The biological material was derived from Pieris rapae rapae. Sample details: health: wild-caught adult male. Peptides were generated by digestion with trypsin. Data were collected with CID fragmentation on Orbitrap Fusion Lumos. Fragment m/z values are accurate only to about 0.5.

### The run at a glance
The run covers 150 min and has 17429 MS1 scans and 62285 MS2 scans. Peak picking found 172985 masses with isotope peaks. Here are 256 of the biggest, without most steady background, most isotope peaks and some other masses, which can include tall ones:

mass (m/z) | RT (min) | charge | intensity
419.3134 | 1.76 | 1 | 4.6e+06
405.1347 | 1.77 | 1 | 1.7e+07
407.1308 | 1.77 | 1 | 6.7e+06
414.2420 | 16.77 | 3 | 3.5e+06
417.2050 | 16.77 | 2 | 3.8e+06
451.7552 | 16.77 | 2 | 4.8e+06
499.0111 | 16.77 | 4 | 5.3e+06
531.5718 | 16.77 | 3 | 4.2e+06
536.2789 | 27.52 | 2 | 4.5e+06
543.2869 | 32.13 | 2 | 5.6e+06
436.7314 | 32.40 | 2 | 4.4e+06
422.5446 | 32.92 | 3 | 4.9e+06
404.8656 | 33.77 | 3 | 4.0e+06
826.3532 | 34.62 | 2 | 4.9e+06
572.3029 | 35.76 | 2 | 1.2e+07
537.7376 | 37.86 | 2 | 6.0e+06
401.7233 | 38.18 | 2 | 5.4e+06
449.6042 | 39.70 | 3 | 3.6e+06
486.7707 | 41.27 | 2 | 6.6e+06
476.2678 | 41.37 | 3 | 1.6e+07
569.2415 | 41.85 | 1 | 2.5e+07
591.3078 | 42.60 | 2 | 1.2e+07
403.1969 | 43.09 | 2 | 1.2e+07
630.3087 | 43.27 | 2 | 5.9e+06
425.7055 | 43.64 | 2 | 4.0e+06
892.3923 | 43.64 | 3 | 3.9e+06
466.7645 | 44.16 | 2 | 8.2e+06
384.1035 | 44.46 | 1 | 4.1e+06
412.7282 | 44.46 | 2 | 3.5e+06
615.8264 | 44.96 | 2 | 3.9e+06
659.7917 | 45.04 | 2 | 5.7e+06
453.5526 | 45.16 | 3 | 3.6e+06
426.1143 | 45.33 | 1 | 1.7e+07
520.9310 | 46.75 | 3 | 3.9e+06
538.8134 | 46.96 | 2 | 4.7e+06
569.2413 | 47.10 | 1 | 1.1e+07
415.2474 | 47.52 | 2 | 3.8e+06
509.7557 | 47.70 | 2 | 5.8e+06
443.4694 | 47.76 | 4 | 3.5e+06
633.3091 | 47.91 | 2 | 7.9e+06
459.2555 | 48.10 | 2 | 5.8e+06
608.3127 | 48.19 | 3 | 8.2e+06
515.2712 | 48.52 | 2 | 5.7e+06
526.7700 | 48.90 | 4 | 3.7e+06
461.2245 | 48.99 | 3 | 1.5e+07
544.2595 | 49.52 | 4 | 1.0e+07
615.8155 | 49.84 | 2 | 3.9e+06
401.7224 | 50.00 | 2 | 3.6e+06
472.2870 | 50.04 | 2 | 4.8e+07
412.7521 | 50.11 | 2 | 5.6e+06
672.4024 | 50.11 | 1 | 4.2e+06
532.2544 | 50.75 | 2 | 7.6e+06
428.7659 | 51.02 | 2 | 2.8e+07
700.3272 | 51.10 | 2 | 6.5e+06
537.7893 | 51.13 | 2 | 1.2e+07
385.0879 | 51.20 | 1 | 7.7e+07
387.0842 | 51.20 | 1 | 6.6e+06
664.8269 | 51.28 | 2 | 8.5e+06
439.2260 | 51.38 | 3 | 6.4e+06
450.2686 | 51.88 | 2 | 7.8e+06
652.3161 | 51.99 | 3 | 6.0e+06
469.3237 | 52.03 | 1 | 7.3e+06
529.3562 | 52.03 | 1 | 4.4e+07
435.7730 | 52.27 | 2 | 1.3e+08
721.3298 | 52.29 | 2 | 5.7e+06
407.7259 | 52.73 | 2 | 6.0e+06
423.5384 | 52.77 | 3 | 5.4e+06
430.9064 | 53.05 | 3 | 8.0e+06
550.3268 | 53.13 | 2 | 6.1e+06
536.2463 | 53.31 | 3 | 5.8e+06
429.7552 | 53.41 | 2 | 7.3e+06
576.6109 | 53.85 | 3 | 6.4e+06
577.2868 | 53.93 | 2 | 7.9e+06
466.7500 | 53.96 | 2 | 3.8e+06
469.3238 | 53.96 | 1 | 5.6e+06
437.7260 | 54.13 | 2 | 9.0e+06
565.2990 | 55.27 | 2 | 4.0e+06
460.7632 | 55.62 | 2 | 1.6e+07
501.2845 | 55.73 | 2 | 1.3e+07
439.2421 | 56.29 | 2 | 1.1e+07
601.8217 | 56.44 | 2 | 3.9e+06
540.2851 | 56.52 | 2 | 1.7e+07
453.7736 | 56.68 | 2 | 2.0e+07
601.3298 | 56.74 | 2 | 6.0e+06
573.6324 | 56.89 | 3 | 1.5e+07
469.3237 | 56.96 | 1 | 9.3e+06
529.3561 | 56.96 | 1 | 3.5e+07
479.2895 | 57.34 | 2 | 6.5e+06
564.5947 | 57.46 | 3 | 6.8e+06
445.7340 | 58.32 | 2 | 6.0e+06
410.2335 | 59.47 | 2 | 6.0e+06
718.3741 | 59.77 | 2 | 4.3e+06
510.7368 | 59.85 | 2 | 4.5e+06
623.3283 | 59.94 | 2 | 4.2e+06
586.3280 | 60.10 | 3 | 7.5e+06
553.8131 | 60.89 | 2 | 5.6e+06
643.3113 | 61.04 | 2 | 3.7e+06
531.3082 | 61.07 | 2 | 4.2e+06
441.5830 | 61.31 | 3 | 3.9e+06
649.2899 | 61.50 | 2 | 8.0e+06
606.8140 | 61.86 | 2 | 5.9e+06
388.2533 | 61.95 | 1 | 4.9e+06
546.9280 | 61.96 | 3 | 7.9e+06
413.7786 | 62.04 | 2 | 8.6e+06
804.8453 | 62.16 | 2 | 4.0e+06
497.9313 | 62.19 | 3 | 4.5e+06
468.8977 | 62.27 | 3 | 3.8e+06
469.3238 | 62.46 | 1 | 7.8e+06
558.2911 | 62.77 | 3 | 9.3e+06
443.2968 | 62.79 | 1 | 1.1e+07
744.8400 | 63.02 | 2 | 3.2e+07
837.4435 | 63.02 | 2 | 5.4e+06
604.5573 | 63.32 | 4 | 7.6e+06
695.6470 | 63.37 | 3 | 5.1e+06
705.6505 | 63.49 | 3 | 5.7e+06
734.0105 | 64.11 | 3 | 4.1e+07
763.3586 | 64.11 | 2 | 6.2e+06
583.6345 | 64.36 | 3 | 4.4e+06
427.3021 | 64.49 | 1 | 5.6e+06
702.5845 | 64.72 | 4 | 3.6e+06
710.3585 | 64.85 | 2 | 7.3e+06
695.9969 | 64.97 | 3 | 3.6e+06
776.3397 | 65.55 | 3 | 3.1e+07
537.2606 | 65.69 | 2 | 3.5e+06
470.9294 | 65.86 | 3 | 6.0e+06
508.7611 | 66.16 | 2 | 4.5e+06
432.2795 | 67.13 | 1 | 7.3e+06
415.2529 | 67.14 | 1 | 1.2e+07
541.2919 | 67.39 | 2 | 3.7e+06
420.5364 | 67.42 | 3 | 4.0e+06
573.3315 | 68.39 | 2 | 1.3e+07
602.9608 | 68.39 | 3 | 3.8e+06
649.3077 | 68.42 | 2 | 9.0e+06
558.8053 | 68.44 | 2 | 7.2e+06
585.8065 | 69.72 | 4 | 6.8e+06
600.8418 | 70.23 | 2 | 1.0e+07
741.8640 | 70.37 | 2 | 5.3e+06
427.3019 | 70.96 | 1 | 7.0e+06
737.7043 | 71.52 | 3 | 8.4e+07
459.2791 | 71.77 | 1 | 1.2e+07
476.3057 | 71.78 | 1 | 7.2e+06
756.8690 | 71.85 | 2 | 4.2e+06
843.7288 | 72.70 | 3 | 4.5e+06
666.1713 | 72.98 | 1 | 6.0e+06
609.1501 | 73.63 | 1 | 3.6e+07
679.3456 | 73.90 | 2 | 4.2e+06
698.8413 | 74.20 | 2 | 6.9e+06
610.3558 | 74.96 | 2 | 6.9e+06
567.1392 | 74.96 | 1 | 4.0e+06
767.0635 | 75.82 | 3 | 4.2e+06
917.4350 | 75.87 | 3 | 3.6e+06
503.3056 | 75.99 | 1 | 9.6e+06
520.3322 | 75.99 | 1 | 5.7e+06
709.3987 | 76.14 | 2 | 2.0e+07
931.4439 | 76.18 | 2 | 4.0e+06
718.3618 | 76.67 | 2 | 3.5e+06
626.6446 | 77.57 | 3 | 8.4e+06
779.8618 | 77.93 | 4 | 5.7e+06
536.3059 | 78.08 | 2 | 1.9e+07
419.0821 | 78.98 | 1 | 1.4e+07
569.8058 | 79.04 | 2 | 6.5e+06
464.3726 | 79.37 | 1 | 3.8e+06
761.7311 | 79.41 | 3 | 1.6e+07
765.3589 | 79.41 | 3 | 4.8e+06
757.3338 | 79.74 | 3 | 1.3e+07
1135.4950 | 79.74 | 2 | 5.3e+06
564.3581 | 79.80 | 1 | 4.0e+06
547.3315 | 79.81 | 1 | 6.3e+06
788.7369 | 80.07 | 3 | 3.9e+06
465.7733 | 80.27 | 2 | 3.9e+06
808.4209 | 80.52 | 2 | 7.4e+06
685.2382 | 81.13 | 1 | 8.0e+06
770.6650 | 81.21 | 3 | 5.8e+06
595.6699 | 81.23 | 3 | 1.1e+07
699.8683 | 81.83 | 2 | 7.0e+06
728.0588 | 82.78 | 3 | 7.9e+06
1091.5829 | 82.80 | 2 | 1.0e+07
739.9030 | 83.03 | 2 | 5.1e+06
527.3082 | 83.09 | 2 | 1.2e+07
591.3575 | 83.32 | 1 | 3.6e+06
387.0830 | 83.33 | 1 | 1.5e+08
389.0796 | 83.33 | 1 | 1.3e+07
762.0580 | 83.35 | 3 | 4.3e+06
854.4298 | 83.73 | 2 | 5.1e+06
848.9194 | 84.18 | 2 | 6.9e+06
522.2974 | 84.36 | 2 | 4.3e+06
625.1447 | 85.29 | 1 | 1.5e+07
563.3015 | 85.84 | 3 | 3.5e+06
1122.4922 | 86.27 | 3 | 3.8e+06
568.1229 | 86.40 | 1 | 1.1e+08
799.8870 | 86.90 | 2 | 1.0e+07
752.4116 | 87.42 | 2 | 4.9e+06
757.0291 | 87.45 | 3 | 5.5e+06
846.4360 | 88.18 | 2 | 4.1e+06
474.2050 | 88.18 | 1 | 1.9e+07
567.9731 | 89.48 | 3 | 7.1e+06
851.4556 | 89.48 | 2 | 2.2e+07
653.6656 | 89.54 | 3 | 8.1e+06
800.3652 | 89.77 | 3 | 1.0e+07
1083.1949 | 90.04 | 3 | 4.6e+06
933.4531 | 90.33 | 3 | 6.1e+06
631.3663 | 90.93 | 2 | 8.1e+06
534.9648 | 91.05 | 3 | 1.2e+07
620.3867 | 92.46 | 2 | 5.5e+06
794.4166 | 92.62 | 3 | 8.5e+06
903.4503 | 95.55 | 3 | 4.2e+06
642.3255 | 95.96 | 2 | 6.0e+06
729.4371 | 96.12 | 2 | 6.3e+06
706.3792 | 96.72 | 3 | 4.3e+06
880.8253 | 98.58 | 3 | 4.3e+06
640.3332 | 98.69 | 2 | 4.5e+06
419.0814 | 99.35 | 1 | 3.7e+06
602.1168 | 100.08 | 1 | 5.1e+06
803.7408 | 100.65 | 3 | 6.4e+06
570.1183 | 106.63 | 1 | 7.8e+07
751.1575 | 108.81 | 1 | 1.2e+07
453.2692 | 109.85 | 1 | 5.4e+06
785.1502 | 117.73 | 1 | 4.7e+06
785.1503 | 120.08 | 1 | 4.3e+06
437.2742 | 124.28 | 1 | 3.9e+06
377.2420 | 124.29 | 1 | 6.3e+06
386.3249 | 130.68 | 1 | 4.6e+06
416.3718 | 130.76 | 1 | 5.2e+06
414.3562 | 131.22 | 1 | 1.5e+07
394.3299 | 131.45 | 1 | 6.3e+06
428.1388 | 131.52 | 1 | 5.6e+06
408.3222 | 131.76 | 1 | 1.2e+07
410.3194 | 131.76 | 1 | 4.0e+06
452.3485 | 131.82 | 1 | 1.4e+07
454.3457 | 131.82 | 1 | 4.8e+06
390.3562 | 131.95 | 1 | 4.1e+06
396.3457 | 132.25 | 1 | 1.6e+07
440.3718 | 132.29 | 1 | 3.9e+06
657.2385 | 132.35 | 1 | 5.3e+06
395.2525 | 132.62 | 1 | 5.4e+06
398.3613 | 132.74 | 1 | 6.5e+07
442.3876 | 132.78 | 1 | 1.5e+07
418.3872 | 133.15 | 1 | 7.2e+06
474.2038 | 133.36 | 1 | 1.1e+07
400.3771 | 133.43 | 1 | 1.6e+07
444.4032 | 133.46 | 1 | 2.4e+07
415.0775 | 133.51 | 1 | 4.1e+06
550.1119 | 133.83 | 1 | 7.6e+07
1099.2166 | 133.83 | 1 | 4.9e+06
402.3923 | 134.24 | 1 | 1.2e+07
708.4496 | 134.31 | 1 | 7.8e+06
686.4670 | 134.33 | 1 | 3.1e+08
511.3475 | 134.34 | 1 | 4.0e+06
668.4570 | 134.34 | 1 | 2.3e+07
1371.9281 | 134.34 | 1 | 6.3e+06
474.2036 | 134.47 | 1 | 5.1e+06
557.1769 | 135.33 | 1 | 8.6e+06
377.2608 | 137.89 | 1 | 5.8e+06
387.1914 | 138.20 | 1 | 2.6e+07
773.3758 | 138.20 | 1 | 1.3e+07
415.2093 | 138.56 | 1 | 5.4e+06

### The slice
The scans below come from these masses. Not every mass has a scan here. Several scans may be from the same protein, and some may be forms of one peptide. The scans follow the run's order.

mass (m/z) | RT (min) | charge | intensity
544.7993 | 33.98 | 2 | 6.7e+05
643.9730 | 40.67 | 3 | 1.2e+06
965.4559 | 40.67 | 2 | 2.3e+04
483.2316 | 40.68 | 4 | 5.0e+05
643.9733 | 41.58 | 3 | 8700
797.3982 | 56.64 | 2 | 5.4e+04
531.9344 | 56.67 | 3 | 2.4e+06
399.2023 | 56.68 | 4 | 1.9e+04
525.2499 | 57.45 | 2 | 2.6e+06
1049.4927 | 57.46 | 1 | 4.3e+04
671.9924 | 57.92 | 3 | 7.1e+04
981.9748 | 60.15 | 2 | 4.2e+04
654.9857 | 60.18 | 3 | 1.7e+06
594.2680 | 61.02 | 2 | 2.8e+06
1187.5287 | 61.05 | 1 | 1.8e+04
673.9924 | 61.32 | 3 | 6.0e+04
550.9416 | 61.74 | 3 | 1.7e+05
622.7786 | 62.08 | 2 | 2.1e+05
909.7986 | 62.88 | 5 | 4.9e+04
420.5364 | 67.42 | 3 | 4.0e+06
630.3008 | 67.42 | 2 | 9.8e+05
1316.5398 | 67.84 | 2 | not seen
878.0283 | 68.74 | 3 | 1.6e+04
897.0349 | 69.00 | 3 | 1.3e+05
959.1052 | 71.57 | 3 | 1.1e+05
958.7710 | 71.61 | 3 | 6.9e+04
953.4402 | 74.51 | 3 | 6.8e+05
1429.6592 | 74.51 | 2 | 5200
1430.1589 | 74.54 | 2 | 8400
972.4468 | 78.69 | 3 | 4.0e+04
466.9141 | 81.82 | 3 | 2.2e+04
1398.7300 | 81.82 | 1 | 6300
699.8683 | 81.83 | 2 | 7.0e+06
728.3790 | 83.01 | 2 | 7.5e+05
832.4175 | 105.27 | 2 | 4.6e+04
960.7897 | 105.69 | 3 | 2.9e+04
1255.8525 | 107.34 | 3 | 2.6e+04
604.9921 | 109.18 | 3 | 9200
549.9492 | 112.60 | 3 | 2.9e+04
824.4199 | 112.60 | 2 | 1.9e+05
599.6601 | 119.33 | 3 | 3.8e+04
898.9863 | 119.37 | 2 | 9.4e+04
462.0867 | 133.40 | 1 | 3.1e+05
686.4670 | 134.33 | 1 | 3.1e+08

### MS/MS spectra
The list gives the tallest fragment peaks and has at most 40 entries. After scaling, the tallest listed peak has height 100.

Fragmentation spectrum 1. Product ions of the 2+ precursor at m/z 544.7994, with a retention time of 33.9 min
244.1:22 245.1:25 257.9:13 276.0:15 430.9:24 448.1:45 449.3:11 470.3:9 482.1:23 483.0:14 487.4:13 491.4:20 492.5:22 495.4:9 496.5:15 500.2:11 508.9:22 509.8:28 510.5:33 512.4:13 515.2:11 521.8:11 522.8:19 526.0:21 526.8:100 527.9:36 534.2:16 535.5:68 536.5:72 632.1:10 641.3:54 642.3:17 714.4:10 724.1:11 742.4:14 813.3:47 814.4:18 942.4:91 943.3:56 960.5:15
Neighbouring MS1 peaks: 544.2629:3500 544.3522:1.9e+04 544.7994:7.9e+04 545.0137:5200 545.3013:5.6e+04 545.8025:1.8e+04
Fragment ions: 276.0 y2; 448.1 y4; 641.3 b5; 742.4 b6; 813.3 b7; 942.4 b8; 535.5 precursor-H2O^2; 449.3 y4+i; 642.3 b5+i; 814.4 b7+i; 943.3 b8+i
Candidates:
1) REILETAEK (99%)
Protein: Uncharacterized protein (PIBRA_LOCUS11837, A0A9P0TRC7, Pieris brassicae)

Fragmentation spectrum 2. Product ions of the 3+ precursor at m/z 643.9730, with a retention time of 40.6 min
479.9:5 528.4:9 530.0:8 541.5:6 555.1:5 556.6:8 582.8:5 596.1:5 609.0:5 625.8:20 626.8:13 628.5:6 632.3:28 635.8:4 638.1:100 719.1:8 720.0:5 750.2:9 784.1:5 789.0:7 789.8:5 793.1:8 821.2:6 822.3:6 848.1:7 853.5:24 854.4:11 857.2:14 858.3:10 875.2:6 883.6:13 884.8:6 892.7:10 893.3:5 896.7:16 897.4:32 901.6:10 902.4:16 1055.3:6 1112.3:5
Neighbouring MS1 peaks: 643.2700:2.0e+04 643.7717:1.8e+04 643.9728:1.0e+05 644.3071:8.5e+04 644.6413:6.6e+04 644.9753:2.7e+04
Fragment ions: 750.2 y6; 821.2 y7; 1055.3 y9; 528.4 y9^2; 1112.3 y10; 556.6 y10^2; 789.0 y14^2; 853.5 y15^2; 896.7 y16^2; 875.2 b8; 555.1 b10^2; 793.1 b14^2; 892.7 b16^2; 857.2 b15^2 or b8-H2O; 883.6 b16-H2O^2 or b16-NH3^2; 638.1 precursor-H2O^3
Candidates:
1) HSETTYVGPHAEQFQAK (99%)
Protein: Uncharacterized protein (PIBRA_LOCUS11837, A0A9P0TRC7, Pieris brassicae)

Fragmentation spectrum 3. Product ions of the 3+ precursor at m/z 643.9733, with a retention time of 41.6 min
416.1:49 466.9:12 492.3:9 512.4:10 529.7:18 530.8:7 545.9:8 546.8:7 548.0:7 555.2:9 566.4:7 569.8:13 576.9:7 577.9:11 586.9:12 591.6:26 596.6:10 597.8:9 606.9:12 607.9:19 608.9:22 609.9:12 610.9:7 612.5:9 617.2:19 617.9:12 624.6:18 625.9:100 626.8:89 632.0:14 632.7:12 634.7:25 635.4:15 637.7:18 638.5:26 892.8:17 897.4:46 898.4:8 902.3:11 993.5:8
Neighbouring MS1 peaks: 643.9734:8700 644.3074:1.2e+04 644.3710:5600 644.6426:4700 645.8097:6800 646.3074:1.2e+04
Fragment ions: 897.4 y16^2; 555.2 b10^2; 892.8 b16^2
Candidates:
1) HSETTYVGPHAEQFQAK (60%)
2) anything else (40%)
Protein: Uncharacterized protein (PIBRA_LOCUS11837, A0A9P0TRC7, Pieris brassicae), if the peptide is right

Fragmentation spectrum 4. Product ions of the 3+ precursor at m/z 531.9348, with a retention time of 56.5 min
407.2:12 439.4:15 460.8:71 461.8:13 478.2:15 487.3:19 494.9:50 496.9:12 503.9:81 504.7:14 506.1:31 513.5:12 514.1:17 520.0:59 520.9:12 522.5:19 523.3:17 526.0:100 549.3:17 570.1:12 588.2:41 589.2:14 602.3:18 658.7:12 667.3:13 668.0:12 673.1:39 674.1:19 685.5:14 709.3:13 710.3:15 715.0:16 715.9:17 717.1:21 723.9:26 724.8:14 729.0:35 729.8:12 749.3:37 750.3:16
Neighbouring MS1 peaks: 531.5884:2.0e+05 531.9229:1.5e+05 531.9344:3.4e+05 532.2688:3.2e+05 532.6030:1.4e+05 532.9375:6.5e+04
Fragment ions: 487.3 y4; 602.3 y5; 749.3 y6; 439.4 y7^2; 503.9 y8^2; 685.5 y11^2; 729.0 y12^2; 588.2 b5; 717.1 b6; 496.9 b8^2; 668.0 b11^2; 570.1 b5-H2O; 526.0 precursor-H2O^3; 589.2 b5+i; 750.3 y6+i
Candidates:
1) HSYAEEKFDNLLK (99%)
Protein: Uncharacterized protein (PIBRA_LOCUS11837, A0A9P0TRC7, Pieris brassicae)

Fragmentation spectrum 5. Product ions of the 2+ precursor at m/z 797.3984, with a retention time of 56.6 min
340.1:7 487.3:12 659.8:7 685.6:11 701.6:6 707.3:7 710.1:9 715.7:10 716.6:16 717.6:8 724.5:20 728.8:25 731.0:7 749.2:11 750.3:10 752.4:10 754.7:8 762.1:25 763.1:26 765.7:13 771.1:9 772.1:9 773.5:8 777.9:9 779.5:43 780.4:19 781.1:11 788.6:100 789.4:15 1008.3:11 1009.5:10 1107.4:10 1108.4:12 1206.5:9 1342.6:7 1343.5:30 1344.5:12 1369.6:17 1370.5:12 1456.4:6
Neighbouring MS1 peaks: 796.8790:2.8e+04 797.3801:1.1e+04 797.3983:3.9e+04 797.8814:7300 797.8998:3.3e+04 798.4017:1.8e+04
Same neutral mass as scan 4, in a different charge state and at about the same time. The peaks in common include scan 4's y4, y6, y11^2 and y12^2.
Fragment ions: 487.3 y4; 749.2 y6; 1206.5 y10; 1369.6 y11; 685.6 y11^2; 728.8 y12^2; 1107.4 b9; 724.5 b12^2; 788.6 precursor-H2O^2; 1370.5 y11+i
Candidates:
1) HSYAEEKFDNLLK (99%)
Protein: Uncharacterized protein (PIBRA_LOCUS11837, A0A9P0TRC7, Pieris brassicae)

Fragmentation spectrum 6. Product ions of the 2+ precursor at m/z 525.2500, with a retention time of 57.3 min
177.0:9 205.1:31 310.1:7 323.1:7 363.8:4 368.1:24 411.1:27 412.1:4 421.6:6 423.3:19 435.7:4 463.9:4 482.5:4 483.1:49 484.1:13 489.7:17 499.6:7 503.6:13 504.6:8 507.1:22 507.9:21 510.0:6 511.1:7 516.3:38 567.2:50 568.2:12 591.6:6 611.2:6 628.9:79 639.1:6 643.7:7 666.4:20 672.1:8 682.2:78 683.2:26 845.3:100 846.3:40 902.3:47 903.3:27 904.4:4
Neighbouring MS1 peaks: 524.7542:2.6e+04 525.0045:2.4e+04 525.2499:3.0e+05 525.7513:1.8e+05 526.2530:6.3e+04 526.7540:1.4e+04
Fragment ions: 310.1 y2; 411.1 y3; 567.2 y5; 682.2 y6; 845.3 y7; 423.3 y7^2; 902.3 y8; 205.1 b2; 368.1 b3; 483.1 b4; 639.1 b6; 177.0 a2; 611.2 a6; 516.3 precursor-H2O^2; 412.1 y3+i; 484.1 b4+i; 568.2 y5+i; 683.2 y6+i; 846.3 y7+i
Candidates:
1) FGYDGVTYK (99%)
Protein: Uncharacterized protein (PIBRA_LOCUS11837, A0A9P0TRC7, Pieris brassicae)

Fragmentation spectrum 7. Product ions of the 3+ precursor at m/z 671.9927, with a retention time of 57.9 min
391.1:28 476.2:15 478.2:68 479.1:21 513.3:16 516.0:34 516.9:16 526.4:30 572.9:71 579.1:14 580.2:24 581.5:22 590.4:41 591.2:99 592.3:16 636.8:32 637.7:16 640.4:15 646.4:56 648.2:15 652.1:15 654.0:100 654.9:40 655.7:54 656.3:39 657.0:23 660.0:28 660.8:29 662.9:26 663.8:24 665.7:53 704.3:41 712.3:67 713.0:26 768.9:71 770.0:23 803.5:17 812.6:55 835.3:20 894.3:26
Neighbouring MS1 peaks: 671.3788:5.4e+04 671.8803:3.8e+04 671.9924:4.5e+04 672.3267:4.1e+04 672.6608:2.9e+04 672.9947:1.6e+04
Fragment ions: 391.1 y3; 478.2 y4; 591.2 y5; 704.3 y6; 835.3 y7; 654.0 y11^2; 580.2 b6; 526.4 b10^2; 590.4 b11^2; 655.7 b12^2; 712.3 b13^2; 768.9 b14^2; 812.6 b15^2; 803.5 b15-H2O^2; 479.1 y4+i; 592.3 y5+i
Candidates:
1) VASAHNQEDVQMILSSER (99%)
Protein: Uncharacterized protein (PIBRA_LOCUS11837, A0A9P0TRC7, Pieris brassicae)

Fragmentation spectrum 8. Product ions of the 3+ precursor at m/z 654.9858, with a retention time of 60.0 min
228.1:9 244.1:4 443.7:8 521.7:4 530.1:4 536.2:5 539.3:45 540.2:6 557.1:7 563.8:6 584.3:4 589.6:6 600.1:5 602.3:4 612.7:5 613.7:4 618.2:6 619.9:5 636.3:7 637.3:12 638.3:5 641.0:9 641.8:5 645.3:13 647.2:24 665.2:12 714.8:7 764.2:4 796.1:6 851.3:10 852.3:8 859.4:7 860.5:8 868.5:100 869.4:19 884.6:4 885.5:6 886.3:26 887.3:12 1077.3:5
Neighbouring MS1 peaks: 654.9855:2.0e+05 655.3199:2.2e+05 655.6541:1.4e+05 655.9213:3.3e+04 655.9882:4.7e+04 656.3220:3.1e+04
Fragment ions: 244.1 y2; 536.2 y4; 665.2 y5; 764.2 y6; 851.3 y7; 1077.3 y9; 539.3 y9^2; 612.7 y10^2; 868.5 y14^2; 228.1 b2; 886.3 b7; 443.7 b7^2; 796.1 b13^2; 860.5 b14^2; 647.2 y5-H2O; 859.4 y14-H2O^2; 641.0 b11-H2O^2; 887.3 b7+i
Candidates:
1) INPREEFPESVEYEPK (99%)
Protein: Uncharacterized protein (PIBRA_LOCUS11837, A0A9P0TRC7, Pieris brassicae)

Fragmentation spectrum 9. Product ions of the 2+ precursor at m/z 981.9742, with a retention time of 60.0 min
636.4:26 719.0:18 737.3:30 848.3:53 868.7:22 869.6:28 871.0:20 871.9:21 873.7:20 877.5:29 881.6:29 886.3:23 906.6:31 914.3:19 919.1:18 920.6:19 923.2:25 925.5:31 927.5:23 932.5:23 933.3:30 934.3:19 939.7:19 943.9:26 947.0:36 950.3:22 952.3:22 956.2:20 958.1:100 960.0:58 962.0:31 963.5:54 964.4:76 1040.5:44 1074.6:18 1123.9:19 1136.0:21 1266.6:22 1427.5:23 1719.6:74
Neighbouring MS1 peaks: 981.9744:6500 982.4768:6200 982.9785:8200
Fragment ions: 925.5 y15^2; 886.3 b7; 1427.5 b12; 1719.6 b14
Candidates:
1) INPREEFPESVEYEPK (90%)
Protein: Uncharacterized protein (PIBRA_LOCUS11837, A0A9P0TRC7, Pieris brassicae)

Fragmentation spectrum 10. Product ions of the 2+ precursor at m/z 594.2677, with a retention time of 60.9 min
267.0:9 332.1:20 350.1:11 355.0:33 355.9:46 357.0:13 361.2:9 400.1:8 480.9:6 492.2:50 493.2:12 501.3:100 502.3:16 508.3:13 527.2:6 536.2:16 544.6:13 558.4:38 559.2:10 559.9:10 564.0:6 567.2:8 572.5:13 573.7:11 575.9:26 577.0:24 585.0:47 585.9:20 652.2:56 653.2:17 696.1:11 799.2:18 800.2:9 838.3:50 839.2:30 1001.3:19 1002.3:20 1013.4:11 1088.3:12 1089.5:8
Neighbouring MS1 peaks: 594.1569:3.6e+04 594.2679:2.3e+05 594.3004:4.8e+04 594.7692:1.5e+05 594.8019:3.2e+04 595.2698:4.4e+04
Fragment ions: 492.2 y4; 652.2 y5; 838.3 y6; 1001.3 y7; 501.3 y7^2; 1088.3 y8; 544.6 y8^2; 350.1 b3; 536.2 b4; 696.1 b5; 1013.4 b8; 332.1 b3-H2O; 585.0 precursor-H2O^2; 493.2 y4+i; 653.2 y5+i; 839.2 y6+i
Candidates:
1) VSYWC(cam)GPYR (99%)
Protein: Uncharacterized protein (PIBRA_LOCUS11837, A0A9P0TRC7, Pieris brassicae)

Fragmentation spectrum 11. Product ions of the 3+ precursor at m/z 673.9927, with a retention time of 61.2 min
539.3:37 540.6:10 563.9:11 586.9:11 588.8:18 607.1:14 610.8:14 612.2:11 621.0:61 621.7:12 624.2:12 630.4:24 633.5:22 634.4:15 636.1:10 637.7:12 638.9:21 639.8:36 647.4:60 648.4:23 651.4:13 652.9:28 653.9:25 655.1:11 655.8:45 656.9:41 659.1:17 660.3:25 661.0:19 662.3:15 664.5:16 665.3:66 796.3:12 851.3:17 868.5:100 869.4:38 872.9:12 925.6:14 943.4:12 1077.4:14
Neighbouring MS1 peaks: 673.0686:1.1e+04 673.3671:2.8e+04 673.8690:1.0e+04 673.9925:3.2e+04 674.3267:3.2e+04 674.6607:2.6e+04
Fragment ions: 665.3 y5; 851.3 y7; 1077.4 y9; 539.3 y9^2; 868.5 y14^2; 796.3 b6; 943.4 b7; 925.6 y15^2 or b7-H2O
Candidates:
1) (cam)-INPREEFPESVEYEPK (40%)
2) anything else (60%)
Protein: Uncharacterized protein (PIBRA_LOCUS11837, A0A9P0TRC7, Pieris brassicae), if the peptide is right

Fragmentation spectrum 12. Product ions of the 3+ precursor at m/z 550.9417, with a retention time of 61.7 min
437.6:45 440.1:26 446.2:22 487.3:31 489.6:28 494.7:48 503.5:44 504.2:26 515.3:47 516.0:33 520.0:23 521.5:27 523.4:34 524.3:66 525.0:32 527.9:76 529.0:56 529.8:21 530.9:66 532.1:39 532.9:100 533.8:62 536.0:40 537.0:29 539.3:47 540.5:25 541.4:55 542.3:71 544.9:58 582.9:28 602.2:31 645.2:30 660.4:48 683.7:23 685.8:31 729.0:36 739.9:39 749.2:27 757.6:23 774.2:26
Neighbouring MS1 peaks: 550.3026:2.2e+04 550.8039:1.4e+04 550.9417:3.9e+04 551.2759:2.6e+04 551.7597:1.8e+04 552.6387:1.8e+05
Compared with scan 4, the neutral mass is about 57.02 Da heavier. The peaks in common include scan 4's y4, y5, y6, y8^2, y11^2 and y12^2. Moved by the same mass: scan 4's b5 to 645.2, b6 to 774.2.
Fragment ions: 487.3 y4; 602.2 y5; 749.2 y6; 504.2 y8^2; 685.8 y11^2; 729.0 y12^2; 645.2 b5; 774.2 b6; 582.9 b9^2
Candidates:
1) (cam)-HSYAEEKFDNLLK (70%)
2) anything else (30%)
Protein: Uncharacterized protein (PIBRA_LOCUS11837, A0A9P0TRC7, Pieris brassicae), if the peptide is right

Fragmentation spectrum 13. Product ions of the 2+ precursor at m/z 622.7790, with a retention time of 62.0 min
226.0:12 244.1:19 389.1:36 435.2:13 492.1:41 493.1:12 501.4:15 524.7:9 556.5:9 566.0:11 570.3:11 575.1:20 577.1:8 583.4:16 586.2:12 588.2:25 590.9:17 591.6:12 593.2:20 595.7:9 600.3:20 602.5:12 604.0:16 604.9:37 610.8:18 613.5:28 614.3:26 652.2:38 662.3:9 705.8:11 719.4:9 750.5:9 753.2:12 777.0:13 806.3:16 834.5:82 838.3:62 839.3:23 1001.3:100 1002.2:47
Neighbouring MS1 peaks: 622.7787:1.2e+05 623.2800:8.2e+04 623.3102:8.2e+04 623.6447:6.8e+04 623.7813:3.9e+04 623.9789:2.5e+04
Against scan 10, this peptide measures about 57.02 Da heavier. Recurring here: that scan's y4, y5, y6, y7 and y7^2. Shifted by that mass: that scan's b4 to 593.2, b5 to 753.2.
Fragment ions: 435.2 y3; 492.1 y4; 652.2 y5; 838.3 y6; 1001.3 y7; 501.4 y7^2; 244.1 b2; 593.2 b4; 753.2 b5; 226.0 b2-H2O; 389.1 b3-H2O; 575.1 b4-H2O; 493.1 y4+i; 839.3 y6+i; 1002.2 y7+i
Candidates:
1) (cam)-VSYWC(cam)GPYR (65%)
2) anything else (35%)
Protein: Uncharacterized protein (PIBRA_LOCUS11837, A0A9P0TRC7, Pieris brassicae), if the peptide is right

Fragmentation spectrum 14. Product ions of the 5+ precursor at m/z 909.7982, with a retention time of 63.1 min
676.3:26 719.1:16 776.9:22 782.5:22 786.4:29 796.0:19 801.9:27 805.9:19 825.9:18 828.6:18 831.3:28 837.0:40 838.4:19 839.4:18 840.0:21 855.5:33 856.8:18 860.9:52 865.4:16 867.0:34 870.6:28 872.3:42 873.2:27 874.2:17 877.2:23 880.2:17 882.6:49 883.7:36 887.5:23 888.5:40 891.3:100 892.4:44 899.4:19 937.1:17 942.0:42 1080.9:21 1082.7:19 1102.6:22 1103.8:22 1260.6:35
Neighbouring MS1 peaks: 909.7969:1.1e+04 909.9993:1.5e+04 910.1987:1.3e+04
Fragment ions: 782.5 y6; 840.0 y21^3; 719.1 b6 or b13^2; 856.8 b15^2 or y14^2
Candidates:
1) HSETTYVGPHAEQFQAKDPSQGLYC(cam)HSDDSWSDAQC(cam)IYK selected as M+2 (60%)
2) anything else (40%)
Protein: Uncharacterized protein (PIBRA_LOCUS11837, A0A9P0TRC7, Pieris brassicae), if the peptide is right

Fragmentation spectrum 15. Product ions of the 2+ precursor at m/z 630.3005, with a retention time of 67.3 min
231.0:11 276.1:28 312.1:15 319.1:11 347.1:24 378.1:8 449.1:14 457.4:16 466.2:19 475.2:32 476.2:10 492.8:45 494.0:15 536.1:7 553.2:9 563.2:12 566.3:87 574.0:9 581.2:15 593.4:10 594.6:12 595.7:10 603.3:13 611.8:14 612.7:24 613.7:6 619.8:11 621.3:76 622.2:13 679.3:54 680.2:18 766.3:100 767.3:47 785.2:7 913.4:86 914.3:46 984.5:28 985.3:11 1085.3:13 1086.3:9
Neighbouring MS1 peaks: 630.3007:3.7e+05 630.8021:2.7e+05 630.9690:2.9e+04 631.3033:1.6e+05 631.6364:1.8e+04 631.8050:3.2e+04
Fragment ions: 312.1 y2; 475.2 y3; 622.2 y4; 679.3 y5; 766.3 y6; 913.4 y7; 457.4 y7^2; 984.5 y8; 492.8 y8^2; 566.3 y9^2; 276.1 b3; 347.1 b4; 494.0 b5; 581.2 b6; 785.2 b8; 1085.3 b10; 563.2 b6-H2O; 319.1 a4; 466.2 a5; 553.2 a6; 621.3 precursor-H2O^2; 680.2 y5+i; 767.3 y6+i; 914.3 y7+i; 985.3 y8+i; 1086.3 b10+i
Candidates:
1) GAFAFSGFYHR (99%)
Protein: Uncharacterized protein (PIBRA_LOCUS11837, A0A9P0TRC7, Pieris brassicae)

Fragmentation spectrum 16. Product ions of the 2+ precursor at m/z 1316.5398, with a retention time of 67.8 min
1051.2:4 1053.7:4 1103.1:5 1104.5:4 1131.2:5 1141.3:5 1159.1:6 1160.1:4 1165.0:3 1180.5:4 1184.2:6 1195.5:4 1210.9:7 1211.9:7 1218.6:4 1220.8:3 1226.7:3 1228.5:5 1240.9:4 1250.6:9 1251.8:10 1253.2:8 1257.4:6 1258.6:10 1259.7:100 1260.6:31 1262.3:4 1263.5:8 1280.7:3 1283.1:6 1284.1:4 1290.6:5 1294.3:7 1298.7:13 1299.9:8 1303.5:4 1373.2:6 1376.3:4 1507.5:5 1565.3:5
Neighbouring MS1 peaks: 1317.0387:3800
Fragment ions: none made
Candidates:
1) DPSQGLYC(cam)HSDDSWSDAQC(cam)IYK (60%)
2) anything else (40%)
Protein: Uncharacterized protein (PIBRA_LOCUS11837, A0A9P0TRC7, Pieris brassicae), if the peptide is right

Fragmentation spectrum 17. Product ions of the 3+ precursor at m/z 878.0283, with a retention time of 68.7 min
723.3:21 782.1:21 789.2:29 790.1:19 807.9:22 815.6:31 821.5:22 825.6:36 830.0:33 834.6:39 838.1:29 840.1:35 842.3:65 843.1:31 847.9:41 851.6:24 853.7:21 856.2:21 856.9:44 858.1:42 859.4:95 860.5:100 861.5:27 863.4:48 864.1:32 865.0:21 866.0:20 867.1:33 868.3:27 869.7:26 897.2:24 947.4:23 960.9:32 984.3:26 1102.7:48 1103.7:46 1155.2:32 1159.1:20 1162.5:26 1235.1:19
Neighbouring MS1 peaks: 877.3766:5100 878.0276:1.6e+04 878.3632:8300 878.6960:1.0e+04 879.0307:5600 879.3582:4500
Fragment ions: 897.2 y7; 984.3 y8; 856.2 y14^2
Candidates:
1) DPSQGLYC(cam)HSDDSWSDAQC(cam)IYK (90%)
Protein: Uncharacterized protein (PIBRA_LOCUS11837, A0A9P0TRC7, Pieris brassicae)

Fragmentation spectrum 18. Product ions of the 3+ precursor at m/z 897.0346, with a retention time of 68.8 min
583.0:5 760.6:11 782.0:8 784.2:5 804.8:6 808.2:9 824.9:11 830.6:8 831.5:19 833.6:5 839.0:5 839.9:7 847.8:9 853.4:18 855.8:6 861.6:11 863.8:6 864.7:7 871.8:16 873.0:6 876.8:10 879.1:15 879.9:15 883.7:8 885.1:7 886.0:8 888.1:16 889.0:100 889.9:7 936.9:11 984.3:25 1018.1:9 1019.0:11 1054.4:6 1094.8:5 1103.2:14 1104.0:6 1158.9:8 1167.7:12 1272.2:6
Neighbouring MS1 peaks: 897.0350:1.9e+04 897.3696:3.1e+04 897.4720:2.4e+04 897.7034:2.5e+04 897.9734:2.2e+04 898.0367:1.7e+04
Fragment ions: 984.3 y8; 1018.1 y16^2; 1103.2 y18^2; 839.9 y21^3; 760.6 b13^2; 853.4 b14^2; 1272.2 b21^2; 888.1 b15-H2O^2
Candidates:
1) (cam)-DPSQGLYC(cam)HSDDSWSDAQC(cam)IYK (30%)
2) anything else (70%)
Protein: Uncharacterized protein (PIBRA_LOCUS11837, A0A9P0TRC7, Pieris brassicae), if the peptide is right

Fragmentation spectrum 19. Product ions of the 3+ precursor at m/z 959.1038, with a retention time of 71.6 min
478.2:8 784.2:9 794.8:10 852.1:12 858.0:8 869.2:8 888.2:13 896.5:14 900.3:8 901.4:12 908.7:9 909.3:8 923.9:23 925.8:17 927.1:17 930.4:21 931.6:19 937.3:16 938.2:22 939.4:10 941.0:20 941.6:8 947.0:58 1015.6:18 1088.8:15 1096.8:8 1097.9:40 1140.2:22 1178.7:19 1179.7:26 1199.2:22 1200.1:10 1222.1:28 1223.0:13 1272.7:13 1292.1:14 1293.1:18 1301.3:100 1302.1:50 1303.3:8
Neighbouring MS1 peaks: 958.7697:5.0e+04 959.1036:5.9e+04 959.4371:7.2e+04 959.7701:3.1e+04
Fragment ions: 478.2 y4; 930.4 y16^2; 1096.8 y19^2; 1178.7 y20^2; 1222.1 y21^2; 1272.7 y22^2; 1301.3 y23^2; 1199.2 b21^2; 1015.6 y18^2 or b9
Candidates:
1) C(cam)LGTSYYVASAHNQEDVQM(ox)ILSSER selected as M+1 (90%)
Protein: Uncharacterized protein (PIBRA_LOCUS11837, A0A9P0TRC7, Pieris brassicae)

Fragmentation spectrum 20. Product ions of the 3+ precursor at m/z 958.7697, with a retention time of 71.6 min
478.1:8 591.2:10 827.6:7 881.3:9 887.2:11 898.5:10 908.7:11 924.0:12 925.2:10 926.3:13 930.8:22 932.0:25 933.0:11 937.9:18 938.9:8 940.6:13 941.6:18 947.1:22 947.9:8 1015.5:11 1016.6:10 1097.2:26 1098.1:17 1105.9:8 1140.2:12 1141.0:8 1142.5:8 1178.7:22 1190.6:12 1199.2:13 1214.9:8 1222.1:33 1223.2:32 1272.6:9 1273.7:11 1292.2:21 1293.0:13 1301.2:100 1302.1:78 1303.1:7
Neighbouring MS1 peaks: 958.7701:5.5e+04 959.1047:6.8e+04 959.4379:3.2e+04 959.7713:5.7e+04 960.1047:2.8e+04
Relative to scan 7, this peptide measures about 860.33 Da heavier. Recurring here: scan 7's y4 and y5. Shifted by that mass, divided by the ion's charge: scan 7's b13^2 to 1142.5 (b20^2 here), b14^2 to 1199.2 (b21^2 here).
Fragment ions: 478.1 y4; 591.2 y5; 887.2 y15^2; 930.8 y16^2; 1097.2 y19^2; 1178.7 y20^2; 1222.1 y21^2; 1272.6 y22^2; 1301.2 y23^2; 1142.5 b20^2; 1199.2 b21^2; 1292.2 y23-H2O^2; 926.3 b8-H2O; 1015.5 b9 or y18^2
Candidates:
1) C(cam)LGTSYYVASAHNQEDVQM(ox)ILSSER (90%)
Protein: Uncharacterized protein (PIBRA_LOCUS11837, A0A9P0TRC7, Pieris brassicae)

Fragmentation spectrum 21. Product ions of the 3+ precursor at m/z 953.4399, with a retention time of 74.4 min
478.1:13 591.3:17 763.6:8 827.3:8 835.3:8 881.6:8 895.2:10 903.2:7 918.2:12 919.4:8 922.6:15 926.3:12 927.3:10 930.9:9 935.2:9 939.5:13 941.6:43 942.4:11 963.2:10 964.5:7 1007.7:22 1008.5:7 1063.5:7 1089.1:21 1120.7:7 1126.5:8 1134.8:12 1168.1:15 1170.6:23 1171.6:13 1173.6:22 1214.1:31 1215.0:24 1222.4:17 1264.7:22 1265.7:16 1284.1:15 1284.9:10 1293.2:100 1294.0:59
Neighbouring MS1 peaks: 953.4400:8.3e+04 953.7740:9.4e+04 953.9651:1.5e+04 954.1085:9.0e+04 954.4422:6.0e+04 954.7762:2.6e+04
Against scan 20, this peptide measures about 15.99 Da lighter. Shared peaks include scan 20's y4 and y5. Moved by the same mass, divided by the ion's charge: that scan's b20^2 to 1134.8, y16^2 to 922.6, y19^2 to 1089.1, y20^2 to 1170.6, y21^2 to 1214.1.
Fragment ions: 478.1 y4; 591.3 y5; 835.3 y7; 963.2 y8; 922.6 y16^2; 1007.7 y18^2; 1089.1 y19^2; 1170.6 y20^2; 1214.1 y21^2; 1264.7 y22^2; 1293.2 y23^2; 1173.6 b11; 1134.8 b20^2; 1284.1 y23-H2O^2; 827.3 b7-H2O; 926.3 b8-H2O; 939.5 b17-H2O^2
Candidates:
1) C(cam)LGTSYYVASAHNQEDVQMILSSER (99%)
Protein: Uncharacterized protein (PIBRA_LOCUS11837, A0A9P0TRC7, Pieris brassicae)

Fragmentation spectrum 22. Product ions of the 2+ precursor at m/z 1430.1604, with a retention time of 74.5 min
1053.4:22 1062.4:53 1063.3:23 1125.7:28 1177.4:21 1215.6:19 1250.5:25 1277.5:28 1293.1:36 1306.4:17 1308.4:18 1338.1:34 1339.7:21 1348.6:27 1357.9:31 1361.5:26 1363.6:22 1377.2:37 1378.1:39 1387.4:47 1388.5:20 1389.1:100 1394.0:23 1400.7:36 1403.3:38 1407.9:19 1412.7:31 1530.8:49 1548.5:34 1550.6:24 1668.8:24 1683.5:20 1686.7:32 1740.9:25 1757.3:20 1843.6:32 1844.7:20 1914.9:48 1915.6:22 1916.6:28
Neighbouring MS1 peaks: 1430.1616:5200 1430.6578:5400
Fragment ions: 1062.4 y9; 1177.4 y10; 1306.4 y11; 1548.5 y13; 1843.6 y16; 1914.9 y17; 1293.1 y23^2; 1063.3 y9+i; 1844.7 y16+i
Candidates:
1) C(cam)LGTSYYVASAHNQEDVQMILSSER selected as M+1 (90%)
Protein: Uncharacterized protein (PIBRA_LOCUS11837, A0A9P0TRC7, Pieris brassicae)

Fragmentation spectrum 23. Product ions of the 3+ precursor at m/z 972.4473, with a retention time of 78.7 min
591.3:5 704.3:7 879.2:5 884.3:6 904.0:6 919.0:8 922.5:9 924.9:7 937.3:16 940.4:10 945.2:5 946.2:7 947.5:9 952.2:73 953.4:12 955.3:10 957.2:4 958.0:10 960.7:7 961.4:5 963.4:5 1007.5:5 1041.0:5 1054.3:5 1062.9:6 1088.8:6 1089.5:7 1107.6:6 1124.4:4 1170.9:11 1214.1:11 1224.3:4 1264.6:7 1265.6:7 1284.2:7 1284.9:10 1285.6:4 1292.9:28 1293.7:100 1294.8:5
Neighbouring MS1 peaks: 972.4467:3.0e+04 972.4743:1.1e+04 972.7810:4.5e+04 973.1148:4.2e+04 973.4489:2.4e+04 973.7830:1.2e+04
Against scan 21, the neutral mass is about 57.02 Da heavier. Shared peaks include that scan's y5, y8, y16^2, y18^2, y20^2, y21^2, y22^2 and y23^2.
Fragment ions: 591.3 y5; 704.3 y6; 963.4 y8; 879.2 y15^2; 922.5 y16^2; 958.0 y17^2; 1007.5 y18^2; 1170.9 y20^2; 1214.1 y21^2; 1264.6 y22^2; 1292.9 y23^2; 1041.0 b18^2; 884.3 b7-H2O
Candidates:
1) (cam)-C(cam)LGTSYYVASAHNQEDVQMILSSER (65%)
2) anything else (35%)
Protein: Uncharacterized protein (PIBRA_LOCUS11837, A0A9P0TRC7, Pieris brassicae), if the peptide is right

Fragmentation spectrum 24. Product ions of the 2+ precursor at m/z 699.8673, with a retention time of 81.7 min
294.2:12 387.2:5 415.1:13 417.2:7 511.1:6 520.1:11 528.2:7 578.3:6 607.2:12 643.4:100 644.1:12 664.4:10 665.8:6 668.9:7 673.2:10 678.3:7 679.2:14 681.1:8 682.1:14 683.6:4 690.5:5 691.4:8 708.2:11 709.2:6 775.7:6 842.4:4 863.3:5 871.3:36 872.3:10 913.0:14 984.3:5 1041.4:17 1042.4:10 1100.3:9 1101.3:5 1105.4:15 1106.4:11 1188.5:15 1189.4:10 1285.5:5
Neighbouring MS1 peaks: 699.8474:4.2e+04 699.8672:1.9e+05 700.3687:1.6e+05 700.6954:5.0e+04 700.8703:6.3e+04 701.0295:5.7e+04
Fragment ions: 294.2 y2; 520.1 y4; 607.2 y5; 708.2 y6; 871.3 y7; 984.3 y8; 1041.4 y9; 1188.5 y10; 1285.5 y11; 643.4 y11^2; 415.1 b4; 528.2 b5; 1105.4 b10; 673.2 b6-H2O; 387.2 a4; 709.2 y6+i; 872.3 y7+i; 1042.4 y9+i; 1106.4 b10+i; 1189.4 y10+i
Candidates:
1) IPFGLYTSPEFK (99%)
Protein: Uncharacterized protein (PIBRA_LOCUS11837, A0A9P0TRC7, Pieris brassicae)

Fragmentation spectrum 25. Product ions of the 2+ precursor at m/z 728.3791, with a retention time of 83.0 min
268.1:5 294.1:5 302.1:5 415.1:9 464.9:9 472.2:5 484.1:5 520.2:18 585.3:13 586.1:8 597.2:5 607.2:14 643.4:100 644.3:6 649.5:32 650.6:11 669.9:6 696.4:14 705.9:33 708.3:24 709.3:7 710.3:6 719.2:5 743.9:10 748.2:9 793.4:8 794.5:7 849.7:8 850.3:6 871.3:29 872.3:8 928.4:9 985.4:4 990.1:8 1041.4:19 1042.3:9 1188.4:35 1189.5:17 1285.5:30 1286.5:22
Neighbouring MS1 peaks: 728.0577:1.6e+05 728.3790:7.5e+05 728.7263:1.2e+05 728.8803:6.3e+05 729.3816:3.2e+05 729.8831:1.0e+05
Relative to scan 24, the neutral mass is about 57.02 Da heavier. Recurring here: that scan's y4, y5, y6, y7, y9, y10, y11 and y11^2. Moved by the same mass: scan 24's b4 to 472.2, b5 to 585.3.
Fragment ions: 294.1 y2; 520.2 y4; 607.2 y5; 708.3 y6; 871.3 y7; 1041.4 y9; 1188.4 y10; 1285.5 y11; 643.4 y11^2; 268.1 b2; 415.1 b3; 472.2 b4; 585.3 b5; 748.2 b6; 719.2 precursor-H2O^2; 709.3 y6+i; 872.3 y7+i; 1042.3 y9+i; 1189.5 y10+i; 1286.5 y11+i
Candidates:
1) (cam)-IPFGLYTSPEFK (85%)
2) anything else (15%)
Protein: Uncharacterized protein (PIBRA_LOCUS11837, A0A9P0TRC7, Pieris brassicae)

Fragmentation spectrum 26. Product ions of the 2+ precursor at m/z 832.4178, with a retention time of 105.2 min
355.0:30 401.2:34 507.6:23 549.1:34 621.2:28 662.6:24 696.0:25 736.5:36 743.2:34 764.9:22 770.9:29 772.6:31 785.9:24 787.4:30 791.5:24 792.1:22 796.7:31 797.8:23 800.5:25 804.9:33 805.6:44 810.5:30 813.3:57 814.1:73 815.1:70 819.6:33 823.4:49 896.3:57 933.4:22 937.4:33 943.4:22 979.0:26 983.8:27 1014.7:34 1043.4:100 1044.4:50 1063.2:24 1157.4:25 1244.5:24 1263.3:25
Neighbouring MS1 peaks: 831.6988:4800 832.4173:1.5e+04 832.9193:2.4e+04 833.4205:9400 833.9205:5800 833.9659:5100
Fragment ions: 401.2 y3; 896.3 y7; 1043.4 y8; 696.0 y11^2; 621.2 b5; 1263.3 b10; 823.4 precursor-H2O^2; 1044.4 y8+i
Candidates:
1) C(cam)IFSIFSM(ox)NFILR (90%)
Protein: Uncharacterized protein (PIBRA_LOCUS11837, A0A9P0TRC7, Pieris brassicae)

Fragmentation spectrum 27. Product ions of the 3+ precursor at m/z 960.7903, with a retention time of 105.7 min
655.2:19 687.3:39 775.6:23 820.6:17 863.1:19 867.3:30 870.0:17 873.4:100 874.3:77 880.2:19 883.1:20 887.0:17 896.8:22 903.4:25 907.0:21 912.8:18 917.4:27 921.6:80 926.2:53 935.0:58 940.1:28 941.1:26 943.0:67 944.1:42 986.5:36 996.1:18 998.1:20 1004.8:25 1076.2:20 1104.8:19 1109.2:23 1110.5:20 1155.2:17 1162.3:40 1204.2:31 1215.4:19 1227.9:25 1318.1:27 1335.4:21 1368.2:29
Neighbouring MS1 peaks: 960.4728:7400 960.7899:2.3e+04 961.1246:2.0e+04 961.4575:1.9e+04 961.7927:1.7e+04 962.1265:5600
Fragment ions: 687.3 y6; 873.4 y8; 986.5 y9; 1104.8 y20^2; 1004.8 b18^2; 1204.2 b22^2; 1318.1 b24^2; 655.2 b6-H2O; 903.4 b8 or y16^2
Candidates:
1) ETNTNITEDGIEDSFDLLGEVNEVVK (60%)
2) anything else (40%)
Protein: Coatomer subunit beta' (PIBRA_LOCUS14484, A0A9P0XHF9, Pieris brassicae), if the peptide is right

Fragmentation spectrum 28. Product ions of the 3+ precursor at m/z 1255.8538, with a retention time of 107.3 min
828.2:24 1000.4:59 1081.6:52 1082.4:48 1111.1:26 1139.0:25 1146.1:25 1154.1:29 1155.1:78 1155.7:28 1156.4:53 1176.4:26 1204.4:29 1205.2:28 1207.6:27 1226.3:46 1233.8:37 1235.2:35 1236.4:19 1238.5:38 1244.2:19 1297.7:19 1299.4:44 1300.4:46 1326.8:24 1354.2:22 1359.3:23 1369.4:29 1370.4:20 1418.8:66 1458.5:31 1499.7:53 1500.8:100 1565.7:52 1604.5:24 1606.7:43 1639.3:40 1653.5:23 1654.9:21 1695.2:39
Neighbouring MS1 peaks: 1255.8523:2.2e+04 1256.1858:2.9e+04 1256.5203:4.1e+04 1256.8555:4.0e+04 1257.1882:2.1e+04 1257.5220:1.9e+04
Fragment ions: 1299.4 y10; 1653.5 y13; 1000.4 y16^2; 1081.6 y17^2; 1155.1 y18^2; 1204.4 y19^2; 1354.2 y22^2; 1499.7 y24^2; 1604.5 b14; 1233.8 b21^2; 1146.1 y18-H2O^2
Candidates:
1) SSDLSFMYQNGQVFYTDEPWAGMSC(cam)WNWAC(cam)K (90%)
Protein: Uncharacterized protein (PIBRA_LOCUS11837, A0A9P0TRC7, Pieris brassicae)

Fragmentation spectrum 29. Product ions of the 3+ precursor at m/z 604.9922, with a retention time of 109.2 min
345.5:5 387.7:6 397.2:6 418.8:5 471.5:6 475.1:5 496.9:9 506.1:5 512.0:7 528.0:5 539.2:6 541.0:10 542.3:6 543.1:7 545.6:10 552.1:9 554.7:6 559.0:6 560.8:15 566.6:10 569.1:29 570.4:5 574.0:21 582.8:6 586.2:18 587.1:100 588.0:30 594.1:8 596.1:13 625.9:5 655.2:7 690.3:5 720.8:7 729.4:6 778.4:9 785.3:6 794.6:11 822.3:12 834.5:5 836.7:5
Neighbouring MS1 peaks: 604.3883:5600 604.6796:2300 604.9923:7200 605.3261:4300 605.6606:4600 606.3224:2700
Fragment ions: 690.3 y6; 496.9 b9^2
Candidates:
1) LLFATDM(ox)ALMSMVLLK (35%)
2) LLFATDMALM(ox)SMVLLK (20%)
3) anything else (45%)
The fragments leave the site open.
Protein: Uncharacterized protein (PIBRA_LOCUS11837, A0A9P0TRC7, Pieris brassicae), if the peptide is right

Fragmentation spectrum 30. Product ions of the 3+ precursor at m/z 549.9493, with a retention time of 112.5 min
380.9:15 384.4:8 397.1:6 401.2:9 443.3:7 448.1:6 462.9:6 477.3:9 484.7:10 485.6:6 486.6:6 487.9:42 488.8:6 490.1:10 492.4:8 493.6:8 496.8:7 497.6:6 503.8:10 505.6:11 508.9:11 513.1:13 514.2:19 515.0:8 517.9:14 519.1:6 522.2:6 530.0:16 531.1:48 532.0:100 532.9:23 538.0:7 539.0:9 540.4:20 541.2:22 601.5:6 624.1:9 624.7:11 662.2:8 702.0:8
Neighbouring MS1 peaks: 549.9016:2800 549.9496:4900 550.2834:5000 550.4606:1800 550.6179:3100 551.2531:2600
Fragment ions: 401.2 y3; 514.2 y8^2
Candidates:
1) C(cam)IFSIFSMNFILR (90%)
Protein: Uncharacterized protein (PIBRA_LOCUS11837, A0A9P0TRC7, Pieris brassicae)

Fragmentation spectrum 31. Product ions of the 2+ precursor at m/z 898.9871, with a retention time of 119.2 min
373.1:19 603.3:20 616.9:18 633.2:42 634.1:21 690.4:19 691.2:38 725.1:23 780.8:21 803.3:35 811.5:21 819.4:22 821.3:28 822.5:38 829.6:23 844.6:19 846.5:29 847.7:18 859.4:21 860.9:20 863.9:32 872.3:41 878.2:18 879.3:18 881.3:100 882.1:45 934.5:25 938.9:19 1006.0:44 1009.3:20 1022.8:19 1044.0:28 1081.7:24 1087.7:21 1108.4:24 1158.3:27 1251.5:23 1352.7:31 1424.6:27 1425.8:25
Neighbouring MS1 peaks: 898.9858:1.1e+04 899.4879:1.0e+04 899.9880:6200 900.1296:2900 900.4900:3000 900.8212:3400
Fragment ions: 373.1 y3; 603.3 y5; 690.4 y6; 821.3 y7; 934.5 y8; 1251.5 y11; 1352.7 y12; 1424.6 b13
Candidates:
1) LLFATDMALMSMVLLK (99%)
Protein: Uncharacterized protein (PIBRA_LOCUS11837, A0A9P0TRC7, Pieris brassicae)

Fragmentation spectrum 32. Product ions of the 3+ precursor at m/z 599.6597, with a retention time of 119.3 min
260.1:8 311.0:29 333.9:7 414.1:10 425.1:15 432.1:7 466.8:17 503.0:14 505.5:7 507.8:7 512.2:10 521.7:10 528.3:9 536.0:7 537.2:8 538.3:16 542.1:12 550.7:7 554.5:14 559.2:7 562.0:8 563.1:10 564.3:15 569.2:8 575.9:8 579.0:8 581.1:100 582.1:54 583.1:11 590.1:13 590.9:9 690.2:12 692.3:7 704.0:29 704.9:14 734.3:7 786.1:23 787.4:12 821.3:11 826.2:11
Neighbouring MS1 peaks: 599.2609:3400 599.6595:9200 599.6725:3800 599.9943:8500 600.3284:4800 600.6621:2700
Fragment ions: 260.1 y2; 690.2 y6; 821.3 y7; 569.2 y10^2; 786.1 y14^2; 554.5 b10^2; 826.2 b15^2; 528.3 b5-H2O
Candidates:
1) LLFATDMALMSMVLLK (90%)
Protein: Uncharacterized protein (PIBRA_LOCUS11837, A0A9P0TRC7, Pieris brassicae)

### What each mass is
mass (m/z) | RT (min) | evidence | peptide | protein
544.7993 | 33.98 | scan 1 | REILETAEK | Uncharacterized protein (A0A9P0TRC7)
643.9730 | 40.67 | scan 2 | HSETTYVGPHAEQFQAK | Uncharacterized protein (A0A9P0TRC7)
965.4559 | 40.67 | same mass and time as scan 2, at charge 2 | HSETTYVGPHAEQFQAK | Uncharacterized protein (A0A9P0TRC7)
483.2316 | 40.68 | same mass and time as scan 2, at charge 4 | HSETTYVGPHAEQFQAK | Uncharacterized protein (A0A9P0TRC7)
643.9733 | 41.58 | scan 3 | HSETTYVGPHAEQFQAK (uncertain) | Uncharacterized protein (A0A9P0TRC7), if the peptide is right
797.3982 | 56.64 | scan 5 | HSYAEEKFDNLLK | Uncharacterized protein (A0A9P0TRC7)
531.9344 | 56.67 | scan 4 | HSYAEEKFDNLLK | Uncharacterized protein (A0A9P0TRC7)
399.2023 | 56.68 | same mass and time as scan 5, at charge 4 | HSYAEEKFDNLLK | Uncharacterized protein (A0A9P0TRC7)
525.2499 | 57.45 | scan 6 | FGYDGVTYK | Uncharacterized protein (A0A9P0TRC7)
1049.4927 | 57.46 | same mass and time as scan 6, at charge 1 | FGYDGVTYK | Uncharacterized protein (A0A9P0TRC7)
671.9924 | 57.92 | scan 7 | VASAHNQEDVQMILSSER | Uncharacterized protein (A0A9P0TRC7)
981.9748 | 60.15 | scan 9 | INPREEFPESVEYEPK | Uncharacterized protein (A0A9P0TRC7)
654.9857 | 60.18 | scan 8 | INPREEFPESVEYEPK | Uncharacterized protein (A0A9P0TRC7)
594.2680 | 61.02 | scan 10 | VSYWC(cam)GPYR | Uncharacterized protein (A0A9P0TRC7)
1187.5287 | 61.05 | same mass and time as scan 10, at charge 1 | VSYWC(cam)GPYR | Uncharacterized protein (A0A9P0TRC7)
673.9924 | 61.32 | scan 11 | (cam)-INPREEFPESVEYEPK (only a guess) | Uncharacterized protein (A0A9P0TRC7), if the peptide is right
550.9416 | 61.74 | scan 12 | (cam)-HSYAEEKFDNLLK (uncertain) | Uncharacterized protein (A0A9P0TRC7), if the peptide is right
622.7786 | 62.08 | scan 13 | (cam)-VSYWC(cam)GPYR (uncertain) | Uncharacterized protein (A0A9P0TRC7), if the peptide is right
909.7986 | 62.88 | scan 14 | HSETTYVGPHAEQFQAKDPSQGLYC(cam)HSDDSWSDAQC(cam)IYK selected as M+2 (uncertain) | Uncharacterized protein (A0A9P0TRC7), if the peptide is right
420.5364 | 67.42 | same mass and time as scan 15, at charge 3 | GAFAFSGFYHR | Uncharacterized protein (A0A9P0TRC7)
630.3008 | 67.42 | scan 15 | GAFAFSGFYHR | Uncharacterized protein (A0A9P0TRC7)
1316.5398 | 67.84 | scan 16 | DPSQGLYC(cam)HSDDSWSDAQC(cam)IYK (uncertain) | Uncharacterized protein (A0A9P0TRC7), if the peptide is right
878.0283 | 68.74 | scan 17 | DPSQGLYC(cam)HSDDSWSDAQC(cam)IYK | Uncharacterized protein (A0A9P0TRC7)
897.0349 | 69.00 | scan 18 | (cam)-DPSQGLYC(cam)HSDDSWSDAQC(cam)IYK (only a guess) | Uncharacterized protein (A0A9P0TRC7), if the peptide is right
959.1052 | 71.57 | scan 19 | C(cam)LGTSYYVASAHNQEDVQM(ox)ILSSER selected as M+1 | Uncharacterized protein (A0A9P0TRC7)
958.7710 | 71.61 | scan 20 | C(cam)LGTSYYVASAHNQEDVQM(ox)ILSSER | Uncharacterized protein (A0A9P0TRC7)
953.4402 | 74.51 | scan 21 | C(cam)LGTSYYVASAHNQEDVQMILSSER | Uncharacterized protein (A0A9P0TRC7)
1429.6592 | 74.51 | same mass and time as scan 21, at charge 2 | C(cam)LGTSYYVASAHNQEDVQMILSSER | Uncharacterized protein (A0A9P0TRC7)
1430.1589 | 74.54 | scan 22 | C(cam)LGTSYYVASAHNQEDVQMILSSER selected as M+1 | Uncharacterized protein (A0A9P0TRC7)
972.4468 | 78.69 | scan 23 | (cam)-C(cam)LGTSYYVASAHNQEDVQMILSSER (uncertain) | Uncharacterized protein (A0A9P0TRC7), if the peptide is right
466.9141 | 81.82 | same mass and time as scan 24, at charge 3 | IPFGLYTSPEFK | Uncharacterized protein (A0A9P0TRC7)
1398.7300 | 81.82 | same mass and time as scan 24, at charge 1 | IPFGLYTSPEFK | Uncharacterized protein (A0A9P0TRC7)
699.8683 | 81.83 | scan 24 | IPFGLYTSPEFK | Uncharacterized protein (A0A9P0TRC7)
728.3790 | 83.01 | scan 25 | (cam)-IPFGLYTSPEFK | Uncharacterized protein (A0A9P0TRC7)
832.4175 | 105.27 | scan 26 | C(cam)IFSIFSM(ox)NFILR | Uncharacterized protein (A0A9P0TRC7)
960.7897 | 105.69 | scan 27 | ETNTNITEDGIEDSFDLLGEVNEVVK (uncertain) | Coatomer subunit beta' (A0A9P0XHF9), if the peptide is right
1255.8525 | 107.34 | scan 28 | SSDLSFMYQNGQVFYTDEPWAGMSC(cam)WNWAC(cam)K | Uncharacterized protein (A0A9P0TRC7)
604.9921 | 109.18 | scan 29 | LLFATDM(ox)ALMSMVLLK (only a guess) | Uncharacterized protein (A0A9P0TRC7), if the peptide is right
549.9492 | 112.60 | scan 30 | C(cam)IFSIFSMNFILR | Uncharacterized protein (A0A9P0TRC7)
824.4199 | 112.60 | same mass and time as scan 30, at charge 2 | C(cam)IFSIFSMNFILR | Uncharacterized protein (A0A9P0TRC7)
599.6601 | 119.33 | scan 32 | LLFATDMALMSMVLLK | Uncharacterized protein (A0A9P0TRC7)
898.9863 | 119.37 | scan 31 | LLFATDMALMSMVLLK | Uncharacterized protein (A0A9P0TRC7)
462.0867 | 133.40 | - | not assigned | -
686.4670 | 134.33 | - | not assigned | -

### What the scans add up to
- Scans 1, 2, 4, 5, 6, 7, 8, 9, 10, 15, 17, 19, 20, 21, 22, 24, 25, 26, 28, 30, 31 and 32: 14 peptides of Uncharacterized protein (PIBRA_LOCUS11837, A0A9P0TRC7, Pieris brassicae). These scans cover residues 11-23, 42-50, 66-81, 100-136, 145-219 and 230-282 of its 297 residues. Scans 3, 11, 12, 13, 14, 16, 18, 23 and 29 may belong here too.